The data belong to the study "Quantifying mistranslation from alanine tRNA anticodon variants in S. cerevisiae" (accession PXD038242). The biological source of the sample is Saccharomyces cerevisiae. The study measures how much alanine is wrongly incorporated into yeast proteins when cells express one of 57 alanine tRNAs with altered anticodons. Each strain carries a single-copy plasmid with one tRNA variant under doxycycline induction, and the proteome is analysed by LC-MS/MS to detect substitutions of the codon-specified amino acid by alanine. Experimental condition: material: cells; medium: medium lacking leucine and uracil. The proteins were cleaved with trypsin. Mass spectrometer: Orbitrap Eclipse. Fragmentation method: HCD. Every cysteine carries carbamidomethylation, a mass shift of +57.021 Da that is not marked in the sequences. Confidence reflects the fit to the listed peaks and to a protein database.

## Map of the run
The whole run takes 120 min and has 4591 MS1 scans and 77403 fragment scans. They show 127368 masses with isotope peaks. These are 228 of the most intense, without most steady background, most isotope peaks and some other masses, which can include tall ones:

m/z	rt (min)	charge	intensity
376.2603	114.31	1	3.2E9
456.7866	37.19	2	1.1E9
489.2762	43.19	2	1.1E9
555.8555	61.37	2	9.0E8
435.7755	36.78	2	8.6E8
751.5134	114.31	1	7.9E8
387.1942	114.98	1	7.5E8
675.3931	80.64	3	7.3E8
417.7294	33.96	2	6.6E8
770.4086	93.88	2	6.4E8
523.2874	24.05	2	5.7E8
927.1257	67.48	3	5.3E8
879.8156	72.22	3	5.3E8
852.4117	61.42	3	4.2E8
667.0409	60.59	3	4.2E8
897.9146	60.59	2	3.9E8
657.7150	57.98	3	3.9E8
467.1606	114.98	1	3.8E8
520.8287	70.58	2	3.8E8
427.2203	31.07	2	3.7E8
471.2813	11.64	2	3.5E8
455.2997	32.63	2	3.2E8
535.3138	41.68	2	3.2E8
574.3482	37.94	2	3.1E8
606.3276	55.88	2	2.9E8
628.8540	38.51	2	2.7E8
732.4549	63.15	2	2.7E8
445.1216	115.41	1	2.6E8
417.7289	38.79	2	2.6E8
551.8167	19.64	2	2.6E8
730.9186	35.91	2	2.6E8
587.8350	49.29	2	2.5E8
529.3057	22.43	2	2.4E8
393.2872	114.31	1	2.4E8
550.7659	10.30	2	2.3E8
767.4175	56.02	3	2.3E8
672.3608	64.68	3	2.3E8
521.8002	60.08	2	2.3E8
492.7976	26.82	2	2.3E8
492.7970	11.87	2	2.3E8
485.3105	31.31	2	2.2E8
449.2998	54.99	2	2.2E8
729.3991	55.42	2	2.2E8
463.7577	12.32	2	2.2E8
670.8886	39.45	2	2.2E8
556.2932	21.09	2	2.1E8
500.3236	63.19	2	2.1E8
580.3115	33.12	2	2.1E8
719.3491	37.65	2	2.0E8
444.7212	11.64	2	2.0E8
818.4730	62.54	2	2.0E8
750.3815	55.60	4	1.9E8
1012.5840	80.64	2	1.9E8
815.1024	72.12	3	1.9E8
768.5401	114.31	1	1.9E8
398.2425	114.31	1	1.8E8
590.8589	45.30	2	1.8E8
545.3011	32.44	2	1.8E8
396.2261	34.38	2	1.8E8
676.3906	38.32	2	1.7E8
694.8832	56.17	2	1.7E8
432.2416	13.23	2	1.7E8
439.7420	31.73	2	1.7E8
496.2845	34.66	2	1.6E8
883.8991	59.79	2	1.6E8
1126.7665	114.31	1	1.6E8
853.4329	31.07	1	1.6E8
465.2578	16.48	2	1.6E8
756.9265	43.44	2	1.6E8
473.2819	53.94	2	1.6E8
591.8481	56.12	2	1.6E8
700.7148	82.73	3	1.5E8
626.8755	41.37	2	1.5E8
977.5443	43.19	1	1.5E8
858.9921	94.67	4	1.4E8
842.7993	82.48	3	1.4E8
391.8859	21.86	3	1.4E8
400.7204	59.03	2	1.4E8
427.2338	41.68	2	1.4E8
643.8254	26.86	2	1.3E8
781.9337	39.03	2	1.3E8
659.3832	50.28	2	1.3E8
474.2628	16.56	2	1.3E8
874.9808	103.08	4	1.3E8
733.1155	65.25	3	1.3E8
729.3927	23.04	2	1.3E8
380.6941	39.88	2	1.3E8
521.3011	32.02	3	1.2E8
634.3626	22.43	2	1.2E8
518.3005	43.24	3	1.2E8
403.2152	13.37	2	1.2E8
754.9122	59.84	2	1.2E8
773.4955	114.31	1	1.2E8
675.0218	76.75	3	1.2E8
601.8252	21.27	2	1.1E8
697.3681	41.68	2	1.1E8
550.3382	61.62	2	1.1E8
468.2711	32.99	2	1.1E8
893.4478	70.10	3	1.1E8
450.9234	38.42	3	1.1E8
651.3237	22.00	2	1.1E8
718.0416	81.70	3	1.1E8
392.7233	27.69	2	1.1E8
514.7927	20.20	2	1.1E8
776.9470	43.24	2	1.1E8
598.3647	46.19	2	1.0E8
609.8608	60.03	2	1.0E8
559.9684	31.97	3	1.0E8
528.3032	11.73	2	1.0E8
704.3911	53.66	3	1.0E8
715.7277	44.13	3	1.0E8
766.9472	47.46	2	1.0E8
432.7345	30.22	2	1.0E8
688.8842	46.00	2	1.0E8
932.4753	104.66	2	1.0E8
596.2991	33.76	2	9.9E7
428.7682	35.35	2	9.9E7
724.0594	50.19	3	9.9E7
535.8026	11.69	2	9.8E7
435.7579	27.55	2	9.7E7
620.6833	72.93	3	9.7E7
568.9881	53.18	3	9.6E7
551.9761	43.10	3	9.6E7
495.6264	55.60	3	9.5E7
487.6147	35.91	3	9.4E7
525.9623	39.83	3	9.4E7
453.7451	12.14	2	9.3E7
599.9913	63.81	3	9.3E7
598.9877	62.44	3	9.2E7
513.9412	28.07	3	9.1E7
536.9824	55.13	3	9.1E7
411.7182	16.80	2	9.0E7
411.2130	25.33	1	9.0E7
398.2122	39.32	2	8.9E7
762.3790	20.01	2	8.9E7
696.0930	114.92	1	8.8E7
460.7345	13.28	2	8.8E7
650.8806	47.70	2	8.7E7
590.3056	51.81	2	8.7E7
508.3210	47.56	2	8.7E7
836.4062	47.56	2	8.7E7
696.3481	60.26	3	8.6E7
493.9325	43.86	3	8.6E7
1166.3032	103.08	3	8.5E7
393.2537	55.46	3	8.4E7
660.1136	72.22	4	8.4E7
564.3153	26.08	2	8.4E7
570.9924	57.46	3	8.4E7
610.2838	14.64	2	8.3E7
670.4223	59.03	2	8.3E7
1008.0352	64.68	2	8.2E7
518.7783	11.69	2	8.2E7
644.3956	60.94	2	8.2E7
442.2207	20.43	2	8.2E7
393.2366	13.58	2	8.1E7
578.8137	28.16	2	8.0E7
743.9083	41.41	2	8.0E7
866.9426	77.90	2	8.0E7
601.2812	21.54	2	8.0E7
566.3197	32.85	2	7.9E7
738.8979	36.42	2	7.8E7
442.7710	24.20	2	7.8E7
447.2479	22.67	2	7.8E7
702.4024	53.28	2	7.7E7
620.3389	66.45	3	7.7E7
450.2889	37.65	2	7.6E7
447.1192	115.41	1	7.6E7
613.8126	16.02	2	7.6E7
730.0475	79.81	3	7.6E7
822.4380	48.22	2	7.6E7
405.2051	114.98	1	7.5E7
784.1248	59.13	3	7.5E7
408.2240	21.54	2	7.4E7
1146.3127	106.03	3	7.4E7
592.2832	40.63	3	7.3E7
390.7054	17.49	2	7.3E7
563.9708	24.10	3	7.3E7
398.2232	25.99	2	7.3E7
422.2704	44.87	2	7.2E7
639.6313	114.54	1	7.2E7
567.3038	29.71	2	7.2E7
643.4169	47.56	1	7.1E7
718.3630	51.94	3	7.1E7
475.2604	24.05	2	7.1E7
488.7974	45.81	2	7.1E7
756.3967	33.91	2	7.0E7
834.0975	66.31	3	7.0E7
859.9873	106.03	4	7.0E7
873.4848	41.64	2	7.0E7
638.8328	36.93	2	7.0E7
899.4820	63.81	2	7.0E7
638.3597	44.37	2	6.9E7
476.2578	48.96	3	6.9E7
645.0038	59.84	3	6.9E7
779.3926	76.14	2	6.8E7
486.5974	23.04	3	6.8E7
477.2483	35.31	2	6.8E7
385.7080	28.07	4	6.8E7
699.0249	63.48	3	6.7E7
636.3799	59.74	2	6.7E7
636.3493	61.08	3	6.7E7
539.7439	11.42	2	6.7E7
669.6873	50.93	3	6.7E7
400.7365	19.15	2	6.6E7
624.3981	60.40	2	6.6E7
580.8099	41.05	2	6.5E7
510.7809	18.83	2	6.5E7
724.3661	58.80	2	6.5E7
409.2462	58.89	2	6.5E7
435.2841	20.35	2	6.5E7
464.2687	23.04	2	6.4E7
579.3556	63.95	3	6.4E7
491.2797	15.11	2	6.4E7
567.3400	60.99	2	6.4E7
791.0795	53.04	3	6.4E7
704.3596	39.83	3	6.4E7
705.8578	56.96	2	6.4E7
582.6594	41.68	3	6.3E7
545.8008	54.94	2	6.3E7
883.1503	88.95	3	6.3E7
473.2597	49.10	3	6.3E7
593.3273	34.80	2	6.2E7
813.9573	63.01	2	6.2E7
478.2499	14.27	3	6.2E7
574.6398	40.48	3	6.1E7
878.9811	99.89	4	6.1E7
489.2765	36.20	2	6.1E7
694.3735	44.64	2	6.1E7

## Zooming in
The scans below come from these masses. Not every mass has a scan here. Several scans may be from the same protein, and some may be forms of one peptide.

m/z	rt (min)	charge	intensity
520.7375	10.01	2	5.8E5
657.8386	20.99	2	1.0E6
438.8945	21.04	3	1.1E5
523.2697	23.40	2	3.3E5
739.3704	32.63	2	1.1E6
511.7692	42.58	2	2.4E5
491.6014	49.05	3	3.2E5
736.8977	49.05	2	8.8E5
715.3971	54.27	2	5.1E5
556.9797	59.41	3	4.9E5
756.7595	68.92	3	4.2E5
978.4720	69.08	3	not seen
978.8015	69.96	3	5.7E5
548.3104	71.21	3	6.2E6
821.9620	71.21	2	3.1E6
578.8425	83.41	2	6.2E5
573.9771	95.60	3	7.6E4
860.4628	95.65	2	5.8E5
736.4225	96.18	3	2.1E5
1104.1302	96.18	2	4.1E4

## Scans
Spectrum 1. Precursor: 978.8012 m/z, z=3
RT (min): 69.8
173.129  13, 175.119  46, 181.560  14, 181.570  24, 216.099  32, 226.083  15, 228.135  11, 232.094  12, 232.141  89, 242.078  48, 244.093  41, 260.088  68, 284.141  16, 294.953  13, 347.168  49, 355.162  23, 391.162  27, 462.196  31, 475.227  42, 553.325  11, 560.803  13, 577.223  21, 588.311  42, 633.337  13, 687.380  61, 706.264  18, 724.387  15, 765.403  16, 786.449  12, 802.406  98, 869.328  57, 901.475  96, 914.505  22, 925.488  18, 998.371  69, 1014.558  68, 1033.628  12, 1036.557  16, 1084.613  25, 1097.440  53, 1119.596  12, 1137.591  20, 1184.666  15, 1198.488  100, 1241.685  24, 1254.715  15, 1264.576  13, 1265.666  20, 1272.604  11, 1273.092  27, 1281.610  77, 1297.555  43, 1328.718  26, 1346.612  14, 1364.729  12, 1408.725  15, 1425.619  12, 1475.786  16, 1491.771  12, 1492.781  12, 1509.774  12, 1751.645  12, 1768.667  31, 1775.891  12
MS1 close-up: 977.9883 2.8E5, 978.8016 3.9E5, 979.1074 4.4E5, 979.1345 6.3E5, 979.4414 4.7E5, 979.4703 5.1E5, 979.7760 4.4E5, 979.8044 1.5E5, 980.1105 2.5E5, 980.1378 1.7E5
Top hit: DGSLPWLRPDTK(carb)TQVTVEYEDDNGR
Confidence: 0.40
Other possibilities: n/a
Matched peaks:
mz,ion
175.119,y1
232.141,y2
1281.610,y21^2
260.088,b3
925.488,b8
1272.604,y21-H2O^2
1273.092,y21-NH3^2
242.078,b3-H2O
355.162,b4-H2O
232.094,a3
553.325,int PWLR
765.403,int PWLRPD

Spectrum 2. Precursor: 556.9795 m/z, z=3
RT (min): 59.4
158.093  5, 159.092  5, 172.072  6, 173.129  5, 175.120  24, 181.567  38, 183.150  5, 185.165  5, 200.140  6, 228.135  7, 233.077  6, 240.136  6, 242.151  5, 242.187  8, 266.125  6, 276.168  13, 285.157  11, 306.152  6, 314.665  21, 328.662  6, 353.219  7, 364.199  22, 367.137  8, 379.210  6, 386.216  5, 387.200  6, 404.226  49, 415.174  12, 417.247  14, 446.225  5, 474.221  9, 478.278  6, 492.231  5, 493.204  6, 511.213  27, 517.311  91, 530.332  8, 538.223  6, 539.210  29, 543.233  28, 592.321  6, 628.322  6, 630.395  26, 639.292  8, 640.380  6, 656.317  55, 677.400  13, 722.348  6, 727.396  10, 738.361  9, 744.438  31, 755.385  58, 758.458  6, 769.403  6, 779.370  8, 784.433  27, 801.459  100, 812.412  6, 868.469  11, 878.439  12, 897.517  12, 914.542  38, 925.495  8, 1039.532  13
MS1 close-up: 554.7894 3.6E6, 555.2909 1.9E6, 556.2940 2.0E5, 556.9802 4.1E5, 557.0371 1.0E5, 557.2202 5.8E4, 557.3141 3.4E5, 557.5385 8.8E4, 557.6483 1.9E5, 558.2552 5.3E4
Top hit: YNHQLVIGNLLQTR
Confidence: 0.99
Other possibilities: n/a
Matched peaks:
mz,ion
175.120,y1
276.168,y2
404.226,y3
517.311,y4
630.395,y5
744.438,y6
801.459,y7
914.542,y8
415.174,b3
543.233,b4
656.317,b5
328.662,b5^2
755.385,b6
868.469,b7
925.495,b8
1039.532,b9
158.093,y1-NH3
386.216,y3-H2O
387.200,y3-NH3
784.433,y7-NH3
897.517,y8-NH3
639.292,b5-NH3
738.361,b6-NH3
628.322,a5
172.072,int GN
200.140,int NL-CO
228.135,int NL
242.151,int QL
266.125,int HQ
285.157,int IGN
379.210,int HQL
478.278,int HQLV

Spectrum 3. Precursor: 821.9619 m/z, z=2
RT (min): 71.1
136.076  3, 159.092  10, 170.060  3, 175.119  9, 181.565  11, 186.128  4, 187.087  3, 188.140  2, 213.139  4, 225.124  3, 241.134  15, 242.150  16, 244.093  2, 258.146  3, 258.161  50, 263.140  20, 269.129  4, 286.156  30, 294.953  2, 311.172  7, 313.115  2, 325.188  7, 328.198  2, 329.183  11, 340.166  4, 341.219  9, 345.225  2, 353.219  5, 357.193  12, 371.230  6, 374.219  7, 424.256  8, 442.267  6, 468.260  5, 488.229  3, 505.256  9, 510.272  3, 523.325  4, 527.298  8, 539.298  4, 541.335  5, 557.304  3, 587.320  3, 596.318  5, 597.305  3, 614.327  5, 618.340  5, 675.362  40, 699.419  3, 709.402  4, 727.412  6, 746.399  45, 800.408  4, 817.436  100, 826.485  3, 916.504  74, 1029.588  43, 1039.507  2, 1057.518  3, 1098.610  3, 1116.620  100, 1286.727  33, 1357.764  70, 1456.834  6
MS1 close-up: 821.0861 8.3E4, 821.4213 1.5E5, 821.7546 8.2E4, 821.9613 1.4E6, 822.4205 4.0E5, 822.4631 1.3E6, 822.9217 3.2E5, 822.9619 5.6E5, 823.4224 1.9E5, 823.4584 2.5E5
Top hit: WVAK(ac)SLVAAGLCK(ac)R
Confidence: 0.90
Other possibilities: n/a
Matched peaks:
mz,ion
175.119,y1
345.225,y2
505.256,y3
618.340,y4
675.362,y5
746.399,y6
817.436,y7
916.504,y8
1029.588,y9
1116.620,y10
1286.727,y11
1357.764,y12
1456.834,y13
286.156,b2
357.193,b3
527.298,b4
614.327,b5
727.412,b6
826.485,b7
328.198,y2-NH3
488.229,y3-NH3
800.408,y7-NH3
1098.610,y10-H2O
510.272,b4-NH3
596.318,b5-H2O
597.305,b5-NH3
709.402,b6-H2O
258.161,a2
699.419,a6
242.150,int AK(ac)
258.146,int K(ac)S
311.172,int AK(ac)S-H2O
329.183,int AK(ac)S
341.219,int VAK(ac)
353.219,int K(ac)SL-H2O
371.230,int K(ac)SL
442.267,int AK(ac)SL
159.092,Imm-W

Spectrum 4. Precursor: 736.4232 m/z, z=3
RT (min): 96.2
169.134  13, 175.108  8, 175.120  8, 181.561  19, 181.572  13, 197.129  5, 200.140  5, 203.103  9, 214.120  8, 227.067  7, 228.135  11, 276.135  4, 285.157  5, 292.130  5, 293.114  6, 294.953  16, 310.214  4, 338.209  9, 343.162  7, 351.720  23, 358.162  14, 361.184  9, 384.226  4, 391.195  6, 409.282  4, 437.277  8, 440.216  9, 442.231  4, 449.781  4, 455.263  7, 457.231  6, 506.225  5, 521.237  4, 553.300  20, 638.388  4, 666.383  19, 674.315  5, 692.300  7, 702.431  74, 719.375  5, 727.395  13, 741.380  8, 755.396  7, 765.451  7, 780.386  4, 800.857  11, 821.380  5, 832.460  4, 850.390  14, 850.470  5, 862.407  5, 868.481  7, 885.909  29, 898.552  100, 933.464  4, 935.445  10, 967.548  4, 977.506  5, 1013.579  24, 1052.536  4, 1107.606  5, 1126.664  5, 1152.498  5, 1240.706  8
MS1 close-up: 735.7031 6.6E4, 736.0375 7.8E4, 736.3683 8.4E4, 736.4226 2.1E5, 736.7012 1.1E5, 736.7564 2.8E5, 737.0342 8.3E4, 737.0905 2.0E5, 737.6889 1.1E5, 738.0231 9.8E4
Top hit: TTPDGK(ac)LIVNLDPVPK(ac)FLR
Confidence: 0.85
Other possibilities: n/a
Matched peaks:
mz,ion
175.120,y1
702.431,y5
351.720,y5^2
898.552,y7
449.781,y7^2
1013.579,y8
1126.664,y9
1240.706,y10
203.103,b2
755.396,b7
868.481,b8
967.548,b9
850.470,b8-H2O
175.108,a2
169.134,int PV-CO
197.129,int PV
200.140,int GK(ac)-CO
214.120,int VN
228.135,int GK(ac)
343.162,int DGK(ac)
440.216,int PDGK(ac)
442.231,int VNLD
553.300,int PDGK(ac)L
666.383,int PDGK(ac)LI

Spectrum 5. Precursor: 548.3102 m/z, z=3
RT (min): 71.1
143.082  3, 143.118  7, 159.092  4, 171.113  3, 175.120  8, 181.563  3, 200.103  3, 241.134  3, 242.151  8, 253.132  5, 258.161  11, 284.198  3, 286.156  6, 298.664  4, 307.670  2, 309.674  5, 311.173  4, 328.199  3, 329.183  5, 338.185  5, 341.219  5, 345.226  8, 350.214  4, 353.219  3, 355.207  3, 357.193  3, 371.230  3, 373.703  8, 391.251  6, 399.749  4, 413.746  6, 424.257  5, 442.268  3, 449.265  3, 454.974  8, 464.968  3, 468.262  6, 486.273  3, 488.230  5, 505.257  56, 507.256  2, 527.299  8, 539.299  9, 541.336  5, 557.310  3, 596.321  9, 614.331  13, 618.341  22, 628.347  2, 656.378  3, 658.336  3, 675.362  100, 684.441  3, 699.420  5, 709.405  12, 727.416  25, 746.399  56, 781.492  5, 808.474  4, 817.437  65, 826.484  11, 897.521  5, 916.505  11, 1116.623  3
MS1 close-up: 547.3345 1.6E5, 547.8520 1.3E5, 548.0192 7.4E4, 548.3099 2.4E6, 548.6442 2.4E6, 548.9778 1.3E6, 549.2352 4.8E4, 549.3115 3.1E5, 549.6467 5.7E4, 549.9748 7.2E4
The same neutral mass as scan 3, at another charge and at about the same time. The peaks in common include that scan's y2, y3, y4, y5, y6, y7, y8 and y10.
Top hit: WVAK(ac)SLVAAGLCK(ac)R
Confidence: 0.90
Other possibilities: n/a
Matched peaks:
mz,ion
175.120,y1
345.226,y2
505.257,y3
253.132,y3^2
618.341,y4
309.674,y4^2
675.362,y5
338.185,y5^2
746.399,y6
373.703,y6^2
817.437,y7
916.505,y8
1116.623,y10
286.156,b2
357.193,b3
527.299,b4
614.331,b5
307.670,b5^2
727.416,b6
826.484,b7
413.746,b7^2
897.521,b8
449.265,b8^2
328.199,y2-NH3
488.230,y3-NH3
658.336,y5-NH3
596.321,b5-H2O
298.664,b5-H2O^2
709.405,b6-H2O
355.207,b6-H2O^2
808.474,b7-H2O
258.161,a2
699.420,a6
143.082,int AA
171.113,int VA
200.103,int AAG
242.151,int AK(ac)
284.198,int LVA
311.173,int AK(ac)S-H2O
329.183,int AK(ac)S
341.219,int VAK(ac)
353.219,int K(ac)SL-H2O
371.230,int K(ac)SL
442.268,int AK(ac)SL
143.118,Imm-K(ac)
159.092,Imm-W

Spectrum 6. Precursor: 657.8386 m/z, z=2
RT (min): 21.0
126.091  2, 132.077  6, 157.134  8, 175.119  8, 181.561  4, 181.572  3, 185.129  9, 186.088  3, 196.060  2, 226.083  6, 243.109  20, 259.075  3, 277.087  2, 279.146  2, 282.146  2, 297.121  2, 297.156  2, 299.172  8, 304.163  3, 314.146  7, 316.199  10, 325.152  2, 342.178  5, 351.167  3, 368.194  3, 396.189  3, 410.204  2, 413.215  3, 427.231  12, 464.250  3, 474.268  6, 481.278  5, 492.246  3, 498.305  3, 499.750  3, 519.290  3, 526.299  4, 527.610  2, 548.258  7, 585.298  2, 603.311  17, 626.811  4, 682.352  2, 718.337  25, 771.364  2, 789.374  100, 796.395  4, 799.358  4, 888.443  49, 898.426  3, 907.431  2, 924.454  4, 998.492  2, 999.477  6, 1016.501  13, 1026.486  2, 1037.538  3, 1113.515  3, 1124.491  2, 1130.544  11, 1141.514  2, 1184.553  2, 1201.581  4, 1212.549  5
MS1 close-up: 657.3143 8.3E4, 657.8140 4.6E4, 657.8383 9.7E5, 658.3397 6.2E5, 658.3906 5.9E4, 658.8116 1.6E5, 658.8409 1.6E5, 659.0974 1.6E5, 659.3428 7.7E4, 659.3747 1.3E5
Top hit: LANQVADEK(ac)ER
Confidence: 0.99
Other possibilities: n/a
Matched peaks:
mz,ion
175.119,y1
304.163,y2
474.268,y3
603.311,y4
718.337,y5
789.374,y6
888.443,y7
1016.501,y8
1130.544,y9
1201.581,y10
185.129,b2
299.172,b3
427.231,b4
526.299,b5
585.298,y4-H2O
771.364,y6-H2O
998.492,y8-H2O
999.477,y8-NH3
499.750,y8-H2O^2
1113.515,y9-NH3
1184.553,y10-NH3
282.146,b3-NH3
410.204,b4-NH3
157.134,a2
498.305,a5
186.088,int AN
243.109,int NQ
314.146,int ANQ
342.178,int NQV
413.215,int ANQV
126.091,Imm-K(ac)-NH3

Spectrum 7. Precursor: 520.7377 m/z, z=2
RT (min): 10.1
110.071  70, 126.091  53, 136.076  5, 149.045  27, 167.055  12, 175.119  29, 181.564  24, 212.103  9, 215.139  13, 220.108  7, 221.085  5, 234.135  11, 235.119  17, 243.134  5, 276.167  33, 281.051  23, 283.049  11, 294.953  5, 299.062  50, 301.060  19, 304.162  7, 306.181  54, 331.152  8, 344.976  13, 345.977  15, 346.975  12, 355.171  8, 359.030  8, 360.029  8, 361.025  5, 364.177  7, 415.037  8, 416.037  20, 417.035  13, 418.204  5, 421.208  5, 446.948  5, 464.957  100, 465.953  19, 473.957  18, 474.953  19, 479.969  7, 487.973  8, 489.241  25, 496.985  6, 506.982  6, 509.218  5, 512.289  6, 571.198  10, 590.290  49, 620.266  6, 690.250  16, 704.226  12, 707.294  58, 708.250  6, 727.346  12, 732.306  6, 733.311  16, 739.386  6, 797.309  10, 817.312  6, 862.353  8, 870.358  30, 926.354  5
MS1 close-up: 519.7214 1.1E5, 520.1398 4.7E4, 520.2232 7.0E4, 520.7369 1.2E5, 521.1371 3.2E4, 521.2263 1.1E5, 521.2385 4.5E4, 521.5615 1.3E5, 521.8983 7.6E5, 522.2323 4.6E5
Top hit: K(ac)YSNDDTR
Confidence: 0.99
Other possibilities: n/a
Matched peaks:
mz,ion
175.119,y1
276.167,y2
620.266,y5
707.294,y6
870.358,y7
421.208,b3
306.181,a2
126.091,Imm-K(ac)-NH3
136.076,Imm-Y

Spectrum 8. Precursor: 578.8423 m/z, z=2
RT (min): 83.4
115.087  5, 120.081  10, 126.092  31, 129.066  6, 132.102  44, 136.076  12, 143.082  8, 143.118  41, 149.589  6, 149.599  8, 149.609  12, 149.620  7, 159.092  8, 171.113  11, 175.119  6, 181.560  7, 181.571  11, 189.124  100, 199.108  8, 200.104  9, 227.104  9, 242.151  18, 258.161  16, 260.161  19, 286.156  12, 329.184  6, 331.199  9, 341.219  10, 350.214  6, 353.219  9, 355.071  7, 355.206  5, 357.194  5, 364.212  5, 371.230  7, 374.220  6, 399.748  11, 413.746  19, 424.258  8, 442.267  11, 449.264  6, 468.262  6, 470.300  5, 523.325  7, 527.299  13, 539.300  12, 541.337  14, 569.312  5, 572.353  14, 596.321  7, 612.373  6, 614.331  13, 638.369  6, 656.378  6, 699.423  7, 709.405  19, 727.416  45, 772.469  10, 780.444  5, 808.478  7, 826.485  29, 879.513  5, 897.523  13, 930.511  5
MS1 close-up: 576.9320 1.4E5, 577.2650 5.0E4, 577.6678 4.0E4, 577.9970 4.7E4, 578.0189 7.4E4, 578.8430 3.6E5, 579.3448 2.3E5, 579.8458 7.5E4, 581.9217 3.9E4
Compared with scan 5, the neutral mass is about 486.24 Da lighter. The peaks in common include that scan's b3, b4, b5, b6, b7, b7^2, b8 and b8^2. Shifted by that mass: that scan's y4 to 132.102 (y1 here), y5 to 189.124 (y2 here), y6 to 260.161 (y3 here), y7 to 331.199 (y4 here).
Top hit: WVAK(ac)SLVAAGL
Confidence: 0.99
Other possibilities: n/a
Matched peaks:
mz,ion
132.102,y1
189.124,y2
260.161,y3
331.199,y4
286.156,b2
357.194,b3
527.299,b4
614.331,b5
727.416,b6
364.212,b6^2
826.485,b7
413.746,b7^2
897.523,b8
449.264,b8^2
171.113,y2-H2O
242.151,y3-H2O
612.373,y7-H2O
596.321,b5-H2O
709.405,b6-H2O
355.206,b6-H2O^2
808.478,b7-H2O
879.513,b8-H2O
258.161,a2
699.423,a6
115.087,int AA-CO
129.066,int AG
143.082,int AA
200.104,int AAG
329.184,int AK(ac)S
341.219,int VAK(ac)
353.219,int K(ac)SL-H2O
371.230,int K(ac)SL
442.267,int AK(ac)SL
470.300,int K(ac)SLV
126.092,Imm-K(ac)-NH3
143.118,Imm-K(ac)
159.092,Imm-W

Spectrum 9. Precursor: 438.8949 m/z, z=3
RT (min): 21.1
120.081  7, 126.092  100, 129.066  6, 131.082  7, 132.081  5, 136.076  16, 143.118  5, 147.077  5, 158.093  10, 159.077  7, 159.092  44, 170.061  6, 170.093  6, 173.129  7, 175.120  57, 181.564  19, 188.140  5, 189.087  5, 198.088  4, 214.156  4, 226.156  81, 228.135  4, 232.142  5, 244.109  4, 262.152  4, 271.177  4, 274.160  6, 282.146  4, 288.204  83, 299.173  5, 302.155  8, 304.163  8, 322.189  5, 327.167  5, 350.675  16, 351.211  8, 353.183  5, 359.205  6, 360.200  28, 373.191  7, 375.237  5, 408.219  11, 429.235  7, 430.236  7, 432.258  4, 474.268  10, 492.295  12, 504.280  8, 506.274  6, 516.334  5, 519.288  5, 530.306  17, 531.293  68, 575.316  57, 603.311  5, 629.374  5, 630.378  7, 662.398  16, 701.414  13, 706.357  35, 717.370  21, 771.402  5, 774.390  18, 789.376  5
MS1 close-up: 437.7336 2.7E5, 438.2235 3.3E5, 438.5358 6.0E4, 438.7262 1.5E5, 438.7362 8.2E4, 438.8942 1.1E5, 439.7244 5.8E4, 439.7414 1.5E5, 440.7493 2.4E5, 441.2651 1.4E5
Same neutral mass as scan 6, in a different charge state and at about the same time. The peaks in common include scan 6's b3, y1, y2, y3, y4 and y6.
Top hit: LANQVADEK(ac)ER
Confidence: 0.75
Other possibilities: n/a
Matched peaks:
mz,ion
175.120,y1
304.163,y2
474.268,y3
603.311,y4
789.376,y6
299.173,b3
158.093,y1-NH3
282.146,b3-NH3
271.177,a3
126.092,Imm-K(ac)-NH3
143.118,Imm-K(ac)

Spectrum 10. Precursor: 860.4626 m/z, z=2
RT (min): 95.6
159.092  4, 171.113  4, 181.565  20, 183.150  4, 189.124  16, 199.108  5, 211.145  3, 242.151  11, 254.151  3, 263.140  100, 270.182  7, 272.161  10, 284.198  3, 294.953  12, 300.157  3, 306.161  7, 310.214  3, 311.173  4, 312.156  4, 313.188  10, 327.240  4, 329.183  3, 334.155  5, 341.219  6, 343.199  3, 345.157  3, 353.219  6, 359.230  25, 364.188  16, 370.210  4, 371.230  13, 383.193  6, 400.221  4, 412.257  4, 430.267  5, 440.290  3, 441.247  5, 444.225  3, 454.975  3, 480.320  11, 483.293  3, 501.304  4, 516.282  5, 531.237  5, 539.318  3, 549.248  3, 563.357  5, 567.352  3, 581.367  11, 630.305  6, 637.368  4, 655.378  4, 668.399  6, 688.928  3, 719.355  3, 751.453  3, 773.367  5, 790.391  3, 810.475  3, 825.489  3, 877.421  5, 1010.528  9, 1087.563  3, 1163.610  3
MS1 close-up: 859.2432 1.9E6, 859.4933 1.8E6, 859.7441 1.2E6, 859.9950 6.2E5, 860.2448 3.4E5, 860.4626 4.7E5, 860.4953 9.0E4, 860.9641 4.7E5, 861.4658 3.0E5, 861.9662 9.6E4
Top hit: WFNTVAASPIVK(ac)TPF
Confidence: 0.99
Other possibilities: n/a
Matched peaks:
mz,ion
263.140,y2
364.188,y3
334.155,b2
549.248,b4
719.355,b6
790.391,b7
877.421,b8
1087.563,b10
516.282,y4-H2O
825.489,y7-H2O
531.237,b4-H2O
630.305,b5-H2O
773.367,b7-NH3
306.161,a2
242.151,int VAA
254.151,int TVA-H2O
272.161,int TVA
310.214,int PIV
329.183,int VAAS
343.199,int TVAA
353.219,int VK(ac)T-H2O
371.230,int VK(ac)T
480.320,int PIVK(ac)
581.367,int PIVK(ac)T
159.092,Imm-W

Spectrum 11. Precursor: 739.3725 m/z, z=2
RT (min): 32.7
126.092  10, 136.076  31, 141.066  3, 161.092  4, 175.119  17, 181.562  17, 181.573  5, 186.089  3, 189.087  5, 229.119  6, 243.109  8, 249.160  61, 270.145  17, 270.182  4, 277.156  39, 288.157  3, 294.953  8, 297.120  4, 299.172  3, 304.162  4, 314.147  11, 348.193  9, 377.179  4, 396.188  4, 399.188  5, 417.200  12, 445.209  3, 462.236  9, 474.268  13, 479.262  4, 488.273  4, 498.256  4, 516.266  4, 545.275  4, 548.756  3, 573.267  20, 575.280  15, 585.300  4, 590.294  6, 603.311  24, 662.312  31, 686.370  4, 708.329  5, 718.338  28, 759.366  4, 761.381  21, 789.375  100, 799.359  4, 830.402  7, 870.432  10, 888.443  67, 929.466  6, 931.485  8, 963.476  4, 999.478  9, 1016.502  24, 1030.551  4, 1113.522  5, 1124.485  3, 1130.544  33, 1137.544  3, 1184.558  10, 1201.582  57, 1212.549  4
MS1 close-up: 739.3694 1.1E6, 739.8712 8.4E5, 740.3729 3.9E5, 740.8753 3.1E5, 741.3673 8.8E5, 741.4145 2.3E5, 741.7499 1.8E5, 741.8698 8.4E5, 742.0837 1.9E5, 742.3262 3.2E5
Relative to scan 6, the neutral mass is about 163.07 Da heavier. Recurring here: that scan's y3, y4, y5, y6, y7, y8, y9 and y10. Moved by the same mass: that scan's b2 to 348.193 (b3 here), b3 to 462.236 (b4 here), b4 to 590.294 (b5 here).
Top hit: YLANQVADEK(ac)ER
Confidence: 0.99
Other possibilities: n/a
Matched peaks:
mz,ion
175.119,y1
304.162,y2
474.268,y3
603.311,y4
718.338,y5
789.375,y6
888.443,y7
1016.502,y8
1130.544,y9
1201.582,y10
277.156,b2
348.193,b3
462.236,b4
590.294,b5
585.300,y4-H2O
870.432,y7-H2O
999.478,y8-NH3
1113.522,y9-NH3
1184.558,y10-NH3
445.209,b4-NH3
573.267,b5-NH3
249.160,a2
186.089,int AN
243.109,int NQ
299.172,int LAN
314.147,int ANQ
126.092,Imm-K(ac)-NH3
136.076,Imm-Y

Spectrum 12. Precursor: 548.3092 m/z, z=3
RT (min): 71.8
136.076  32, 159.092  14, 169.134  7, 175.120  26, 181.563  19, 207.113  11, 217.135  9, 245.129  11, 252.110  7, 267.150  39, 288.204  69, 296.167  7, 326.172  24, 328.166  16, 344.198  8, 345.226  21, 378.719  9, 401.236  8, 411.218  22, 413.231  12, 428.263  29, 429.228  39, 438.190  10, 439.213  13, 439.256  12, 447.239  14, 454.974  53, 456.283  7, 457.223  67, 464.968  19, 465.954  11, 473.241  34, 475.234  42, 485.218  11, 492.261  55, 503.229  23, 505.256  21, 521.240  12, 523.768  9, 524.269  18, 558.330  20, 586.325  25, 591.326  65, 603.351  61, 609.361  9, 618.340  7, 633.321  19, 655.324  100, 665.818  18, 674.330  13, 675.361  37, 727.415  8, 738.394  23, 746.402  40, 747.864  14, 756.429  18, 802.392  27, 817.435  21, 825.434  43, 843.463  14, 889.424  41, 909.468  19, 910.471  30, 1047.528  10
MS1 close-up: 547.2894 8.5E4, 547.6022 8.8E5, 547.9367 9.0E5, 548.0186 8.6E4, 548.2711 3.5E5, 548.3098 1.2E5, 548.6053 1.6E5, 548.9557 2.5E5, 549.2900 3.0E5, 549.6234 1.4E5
Top hit: WVAK(ac)SLVAAGLCK(ac)R
Confidence: 0.20
Other possibilities: (ac)-WVAKSLVAAGLCK(ac)R, 0.10
Too few site-determining ions to place the modification firmly.
Matched peaks under the best match:
mz,ion
175.120,y1
345.226,y2
505.256,y3
618.340,y4
675.361,y5
746.402,y6
817.435,y7
727.415,b6
159.092,Imm-W

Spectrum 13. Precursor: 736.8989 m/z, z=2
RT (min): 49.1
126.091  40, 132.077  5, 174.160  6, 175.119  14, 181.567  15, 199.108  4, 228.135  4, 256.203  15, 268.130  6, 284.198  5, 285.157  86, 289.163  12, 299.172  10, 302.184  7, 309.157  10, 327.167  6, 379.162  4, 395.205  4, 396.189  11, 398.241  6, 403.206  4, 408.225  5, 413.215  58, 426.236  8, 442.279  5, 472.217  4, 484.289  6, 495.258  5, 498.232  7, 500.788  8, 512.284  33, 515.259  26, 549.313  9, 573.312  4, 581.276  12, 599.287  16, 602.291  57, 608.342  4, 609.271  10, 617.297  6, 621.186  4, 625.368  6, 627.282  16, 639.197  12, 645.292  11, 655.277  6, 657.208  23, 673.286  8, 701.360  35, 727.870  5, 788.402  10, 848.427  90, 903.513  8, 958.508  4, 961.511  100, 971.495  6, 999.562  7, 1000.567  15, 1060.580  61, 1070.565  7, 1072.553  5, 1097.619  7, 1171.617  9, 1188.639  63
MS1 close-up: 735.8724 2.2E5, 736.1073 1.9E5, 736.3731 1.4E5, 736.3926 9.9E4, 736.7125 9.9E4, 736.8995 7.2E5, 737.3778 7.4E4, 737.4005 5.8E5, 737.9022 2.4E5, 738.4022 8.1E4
Top hit: NK(ac)QVIFVSPENR
Confidence: 0.95
Other possibilities: n/a
Matched peaks:
mz,ion
175.119,y1
289.163,y2
515.259,y4
602.291,y5
701.360,y6
848.427,y7
961.511,y8
1060.580,y9
1188.639,y10
285.157,b2
413.215,b3
512.284,b4
625.368,b5
498.232,y4-NH3
1171.617,y10-NH3
268.130,b2-NH3
395.205,b3-H2O
396.189,b3-NH3
495.258,b4-NH3
608.342,b5-NH3
484.289,a4
228.135,int QV
299.172,int K(ac)Q
398.241,int K(ac)QV
126.091,Imm-K(ac)-NH3

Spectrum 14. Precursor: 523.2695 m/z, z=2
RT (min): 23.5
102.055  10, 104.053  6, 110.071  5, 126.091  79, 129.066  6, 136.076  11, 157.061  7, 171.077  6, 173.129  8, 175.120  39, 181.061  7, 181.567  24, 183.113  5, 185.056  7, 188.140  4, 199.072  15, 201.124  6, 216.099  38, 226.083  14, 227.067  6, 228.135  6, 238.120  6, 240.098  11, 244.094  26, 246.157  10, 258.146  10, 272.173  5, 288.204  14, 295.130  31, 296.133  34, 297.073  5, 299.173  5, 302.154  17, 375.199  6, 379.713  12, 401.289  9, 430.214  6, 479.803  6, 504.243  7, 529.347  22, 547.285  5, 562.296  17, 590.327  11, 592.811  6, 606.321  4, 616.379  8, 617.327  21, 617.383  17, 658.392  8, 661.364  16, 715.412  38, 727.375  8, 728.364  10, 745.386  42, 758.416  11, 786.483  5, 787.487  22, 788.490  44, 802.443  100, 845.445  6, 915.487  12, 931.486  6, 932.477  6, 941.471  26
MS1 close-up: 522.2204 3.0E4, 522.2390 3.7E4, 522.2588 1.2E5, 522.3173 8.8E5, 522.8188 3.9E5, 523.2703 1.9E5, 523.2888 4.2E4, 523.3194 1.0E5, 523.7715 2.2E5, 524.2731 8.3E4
Top hit: NESGEQLIR
Confidence: 0.99
Other possibilities: n/a
Matched peaks:
mz,ion
175.120,y1
288.204,y2
401.289,y3
529.347,y4
658.392,y5
715.412,y6
802.443,y7
931.486,y8
244.094,b2
226.083,b2-H2O
227.067,b2-NH3
216.099,a2
102.055,Imm-E
Probably mixed in: LSSPATLNSR/2 at m/z 523.29, with b2 201.124, y5 590.327, y6 661.364, y7 758.416, y8 845.445, y9 932.477

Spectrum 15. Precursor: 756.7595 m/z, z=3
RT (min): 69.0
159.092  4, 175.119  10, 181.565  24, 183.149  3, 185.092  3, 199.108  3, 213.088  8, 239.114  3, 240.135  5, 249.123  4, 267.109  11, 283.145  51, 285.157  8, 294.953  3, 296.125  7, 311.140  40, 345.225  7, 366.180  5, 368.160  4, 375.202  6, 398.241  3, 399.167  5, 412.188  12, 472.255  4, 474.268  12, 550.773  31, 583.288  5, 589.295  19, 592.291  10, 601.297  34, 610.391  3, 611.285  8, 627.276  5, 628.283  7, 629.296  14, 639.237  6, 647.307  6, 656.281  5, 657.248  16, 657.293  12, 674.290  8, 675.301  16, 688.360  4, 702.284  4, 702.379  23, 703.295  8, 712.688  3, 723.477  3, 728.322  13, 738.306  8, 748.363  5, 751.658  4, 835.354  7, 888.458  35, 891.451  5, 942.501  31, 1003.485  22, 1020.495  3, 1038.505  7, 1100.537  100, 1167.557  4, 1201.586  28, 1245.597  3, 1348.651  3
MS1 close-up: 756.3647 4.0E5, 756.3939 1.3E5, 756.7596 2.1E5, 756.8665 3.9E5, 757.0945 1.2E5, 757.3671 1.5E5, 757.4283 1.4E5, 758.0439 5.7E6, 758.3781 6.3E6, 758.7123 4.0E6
Top hit: NK(ac)IVLITSGGTTVPLENNTVR
Confidence: 0.45
Other possibilities: n/a
Matched peaks:
mz,ion
175.119,y1
942.501,y8
285.157,b2
398.241,b3
610.391,b5
723.477,b6
472.255,y4-NH3

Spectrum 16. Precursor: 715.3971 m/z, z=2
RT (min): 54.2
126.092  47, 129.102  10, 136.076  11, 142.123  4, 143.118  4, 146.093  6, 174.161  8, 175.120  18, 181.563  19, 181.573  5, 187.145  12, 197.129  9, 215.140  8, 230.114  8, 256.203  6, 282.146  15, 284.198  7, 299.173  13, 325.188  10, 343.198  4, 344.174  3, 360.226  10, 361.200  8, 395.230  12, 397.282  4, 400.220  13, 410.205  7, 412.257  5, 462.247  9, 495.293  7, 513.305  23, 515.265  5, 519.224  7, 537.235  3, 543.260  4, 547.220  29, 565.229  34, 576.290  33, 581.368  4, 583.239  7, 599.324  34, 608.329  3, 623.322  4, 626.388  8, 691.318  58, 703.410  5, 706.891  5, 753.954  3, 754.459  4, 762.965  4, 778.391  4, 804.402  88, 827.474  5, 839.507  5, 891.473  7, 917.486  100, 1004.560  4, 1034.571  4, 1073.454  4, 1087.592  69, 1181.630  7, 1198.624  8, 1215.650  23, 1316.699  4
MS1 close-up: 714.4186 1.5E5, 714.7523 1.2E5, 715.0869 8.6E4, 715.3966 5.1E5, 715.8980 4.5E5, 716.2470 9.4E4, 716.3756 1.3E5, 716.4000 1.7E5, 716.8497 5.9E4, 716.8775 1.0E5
Top hit: LTQK(ac)LIDNTWR
Confidence: 0.99
Other possibilities: n/a
Matched peaks:
mz,ion
175.120,y1
361.200,y2
462.247,y3
576.290,y4
691.318,y5
804.402,y6
917.486,y7
1087.592,y8
1215.650,y9
608.329,y9^2
1316.699,y10
215.140,b2
343.198,b3
513.305,b4
626.388,b5
344.174,y2-NH3
1198.624,y9-NH3
599.324,y9-H2O^2
197.129,b2-H2O
325.188,b3-H2O
495.293,b4-H2O
187.145,a2
230.114,int TQ
256.203,int K(ac)L-CO
284.198,int K(ac)L
299.173,int QK(ac)
397.282,int K(ac)LI
400.220,int TQK(ac)
412.257,int QK(ac)L
126.092,Imm-K(ac)-NH3
143.118,Imm-K(ac)

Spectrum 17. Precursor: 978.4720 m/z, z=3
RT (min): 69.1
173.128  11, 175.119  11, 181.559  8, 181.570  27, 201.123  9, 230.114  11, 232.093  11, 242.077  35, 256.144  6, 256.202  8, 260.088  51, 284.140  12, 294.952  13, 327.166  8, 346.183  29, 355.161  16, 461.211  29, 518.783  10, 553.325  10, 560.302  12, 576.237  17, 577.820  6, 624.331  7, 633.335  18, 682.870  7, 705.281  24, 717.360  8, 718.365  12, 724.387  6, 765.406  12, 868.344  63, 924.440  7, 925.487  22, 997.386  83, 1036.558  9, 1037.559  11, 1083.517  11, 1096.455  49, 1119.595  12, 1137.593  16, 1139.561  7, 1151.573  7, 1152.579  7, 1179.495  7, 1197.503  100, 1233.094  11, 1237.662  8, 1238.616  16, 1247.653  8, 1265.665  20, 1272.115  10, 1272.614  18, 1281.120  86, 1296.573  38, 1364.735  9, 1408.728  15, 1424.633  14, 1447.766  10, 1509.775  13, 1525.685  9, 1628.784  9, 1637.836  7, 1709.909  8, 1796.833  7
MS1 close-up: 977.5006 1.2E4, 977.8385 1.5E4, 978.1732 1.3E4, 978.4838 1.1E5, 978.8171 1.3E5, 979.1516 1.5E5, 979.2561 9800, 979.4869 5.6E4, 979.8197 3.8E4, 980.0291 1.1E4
Top hit: DGSLPWLRPDTK(ac)TQVTVEYEDDNGR
Confidence: 0.99
Other possibilities: n/a
Matched peaks:
mz,ion
175.119,y1
346.183,y3
461.211,y4
576.237,y5
705.281,y6
868.344,y7
997.386,y8
1096.455,y9
1197.503,y10
1296.573,y11
1424.633,y12
1525.685,y13
1796.833,y15
1139.561,y19^2
1281.120,y21^2
260.088,b3
925.487,b8
1238.616,b11
1408.728,b12
1509.775,b13
1637.836,b14
1179.495,y10-H2O
1272.115,y21-H2O^2
1272.614,y21-NH3^2
242.077,b3-H2O
355.161,b4-H2O
232.093,a3
173.128,int SL-CO
201.123,int SL
230.114,int TQ
256.144,int PW-CO
284.140,int PW
553.325,int PWLR
765.406,int PWLRPD

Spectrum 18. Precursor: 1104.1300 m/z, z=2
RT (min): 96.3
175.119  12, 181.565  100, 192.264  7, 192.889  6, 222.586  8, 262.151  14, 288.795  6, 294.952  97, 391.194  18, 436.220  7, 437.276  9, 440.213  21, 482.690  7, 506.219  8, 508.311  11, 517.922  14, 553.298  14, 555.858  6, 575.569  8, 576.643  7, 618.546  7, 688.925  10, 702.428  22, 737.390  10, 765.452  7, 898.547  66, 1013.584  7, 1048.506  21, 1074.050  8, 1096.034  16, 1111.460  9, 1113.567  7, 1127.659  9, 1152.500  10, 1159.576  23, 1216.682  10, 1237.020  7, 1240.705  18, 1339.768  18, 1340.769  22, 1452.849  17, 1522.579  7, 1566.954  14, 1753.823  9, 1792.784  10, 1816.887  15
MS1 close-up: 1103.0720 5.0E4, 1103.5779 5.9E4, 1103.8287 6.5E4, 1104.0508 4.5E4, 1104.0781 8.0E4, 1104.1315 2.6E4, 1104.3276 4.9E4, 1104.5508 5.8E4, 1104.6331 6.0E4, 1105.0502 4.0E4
Top hit: TTPDGK(ac)LIVNLDPVPK(ac)FLR
Confidence: 0.40
Other possibilities: n/a
Matched peaks:
mz,ion
175.119,y1
702.428,y5
898.547,y7
1013.584,y8
1240.705,y10
1339.768,y11
1452.849,y12
737.390,b7-H2O
440.213,int PDGK(ac)
553.298,int PDGK(ac)L
1340.769,y11 13C

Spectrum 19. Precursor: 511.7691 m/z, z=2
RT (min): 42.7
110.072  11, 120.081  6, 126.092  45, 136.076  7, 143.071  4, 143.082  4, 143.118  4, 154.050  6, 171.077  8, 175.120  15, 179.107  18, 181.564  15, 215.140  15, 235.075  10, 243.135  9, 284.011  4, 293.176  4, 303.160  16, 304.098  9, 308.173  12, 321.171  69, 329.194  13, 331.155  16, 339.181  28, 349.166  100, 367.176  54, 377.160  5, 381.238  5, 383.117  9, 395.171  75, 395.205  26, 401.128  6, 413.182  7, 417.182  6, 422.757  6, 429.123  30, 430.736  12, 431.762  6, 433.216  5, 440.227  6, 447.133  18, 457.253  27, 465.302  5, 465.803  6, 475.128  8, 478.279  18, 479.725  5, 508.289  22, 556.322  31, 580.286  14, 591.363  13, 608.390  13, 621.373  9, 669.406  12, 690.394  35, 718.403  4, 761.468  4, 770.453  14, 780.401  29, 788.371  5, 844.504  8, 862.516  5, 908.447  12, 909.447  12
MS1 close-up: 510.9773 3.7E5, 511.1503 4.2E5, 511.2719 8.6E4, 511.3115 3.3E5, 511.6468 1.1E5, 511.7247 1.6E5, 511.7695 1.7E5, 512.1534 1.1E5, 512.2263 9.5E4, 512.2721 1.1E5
Top hit: LESLFNSGR
Confidence: 0.90
Other possibilities: n/a
Matched peaks:
mz,ion
175.120,y1
433.216,y4
580.286,y5
780.401,y7
909.447,y8
243.135,b2
215.140,a2
120.081,Imm-F

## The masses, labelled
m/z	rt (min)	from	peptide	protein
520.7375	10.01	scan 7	K(ac)YSNDDTR	TEF4
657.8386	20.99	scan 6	LANQVADEK(ac)ER	TEF4
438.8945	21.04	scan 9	LANQVADEK(ac)ER (uncertain)	TEF4, if the peptide is right
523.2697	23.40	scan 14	NESGEQLIR	PFA4
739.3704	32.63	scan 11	YLANQVADEK(ac)ER	TEF4
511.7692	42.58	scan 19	LESLFNSGR	PFA4
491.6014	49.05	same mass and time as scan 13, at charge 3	NK(ac)QVIFVSPENR	CAB2
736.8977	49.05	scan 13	NK(ac)QVIFVSPENR	CAB2
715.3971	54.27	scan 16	LTQK(ac)LIDNTWR	PFA4
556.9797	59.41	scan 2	YNHQLVIGNLLQTR	CAB2
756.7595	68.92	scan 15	NK(ac)IVLITSGGTTVPLENNTVR (only a guess)	CAB2, if the peptide is right
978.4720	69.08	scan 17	DGSLPWLRPDTK(ac)TQVTVEYEDDNGR	SAM2
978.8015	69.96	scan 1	DGSLPWLRPDTK(carb)TQVTVEYEDDNGR (only a guess)	SAM2, if the peptide is right
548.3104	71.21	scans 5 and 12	WVAK(ac)SLVAAGLCK(ac)R	SAM2 (or a close relative)
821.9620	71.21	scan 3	WVAK(ac)SLVAAGLCK(ac)R	SAM2 (or a close relative)
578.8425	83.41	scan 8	WVAK(ac)SLVAAGL	SAM2 (or a close relative)
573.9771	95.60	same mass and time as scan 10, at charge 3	WFNTVAASPIVK(ac)TPF	TEF4
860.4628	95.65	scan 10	WFNTVAASPIVK(ac)TPF	TEF4
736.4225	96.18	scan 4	TTPDGK(ac)LIVNLDPVPK(ac)FLR	CAB2
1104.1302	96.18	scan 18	TTPDGK(ac)LIVNLDPVPK(ac)FLR (only a guess)	CAB2, if the peptide is right

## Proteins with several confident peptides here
- Scans 2, 4 and 13: 3 peptides of Phosphopantothenate--cysteine ligase CAB2 (CAB2, P40506). These scans cover residues 247-265 and 300-325 of its 365 residues. Scans 15 and 18 may belong here too.
- Scans 3, 5, 8 and 17: 3 peptides of S-adenosylmethionine synthase 2 (SAM2, P19358). These scans cover residues 159-183 and 289-302 of its 384 residues. 2 of the peptides could also come from a close relative. Scans 1 and 12 may belong here too.
- Scans 6, 7, 10 and 11: 4 peptides of Elongation factor 1-gamma 2 (TEF4, P36008). These scans cover residues 68-79, 188-202 and 271-278 of its 412 residues. Scan 9 may belong here too.
- Scans 14, 16 and 19: 3 peptides of Palmitoyltransferase PFA4 (PFA4, Q12006). These scans cover residues 208-227 and 337-345 of its 378 residues.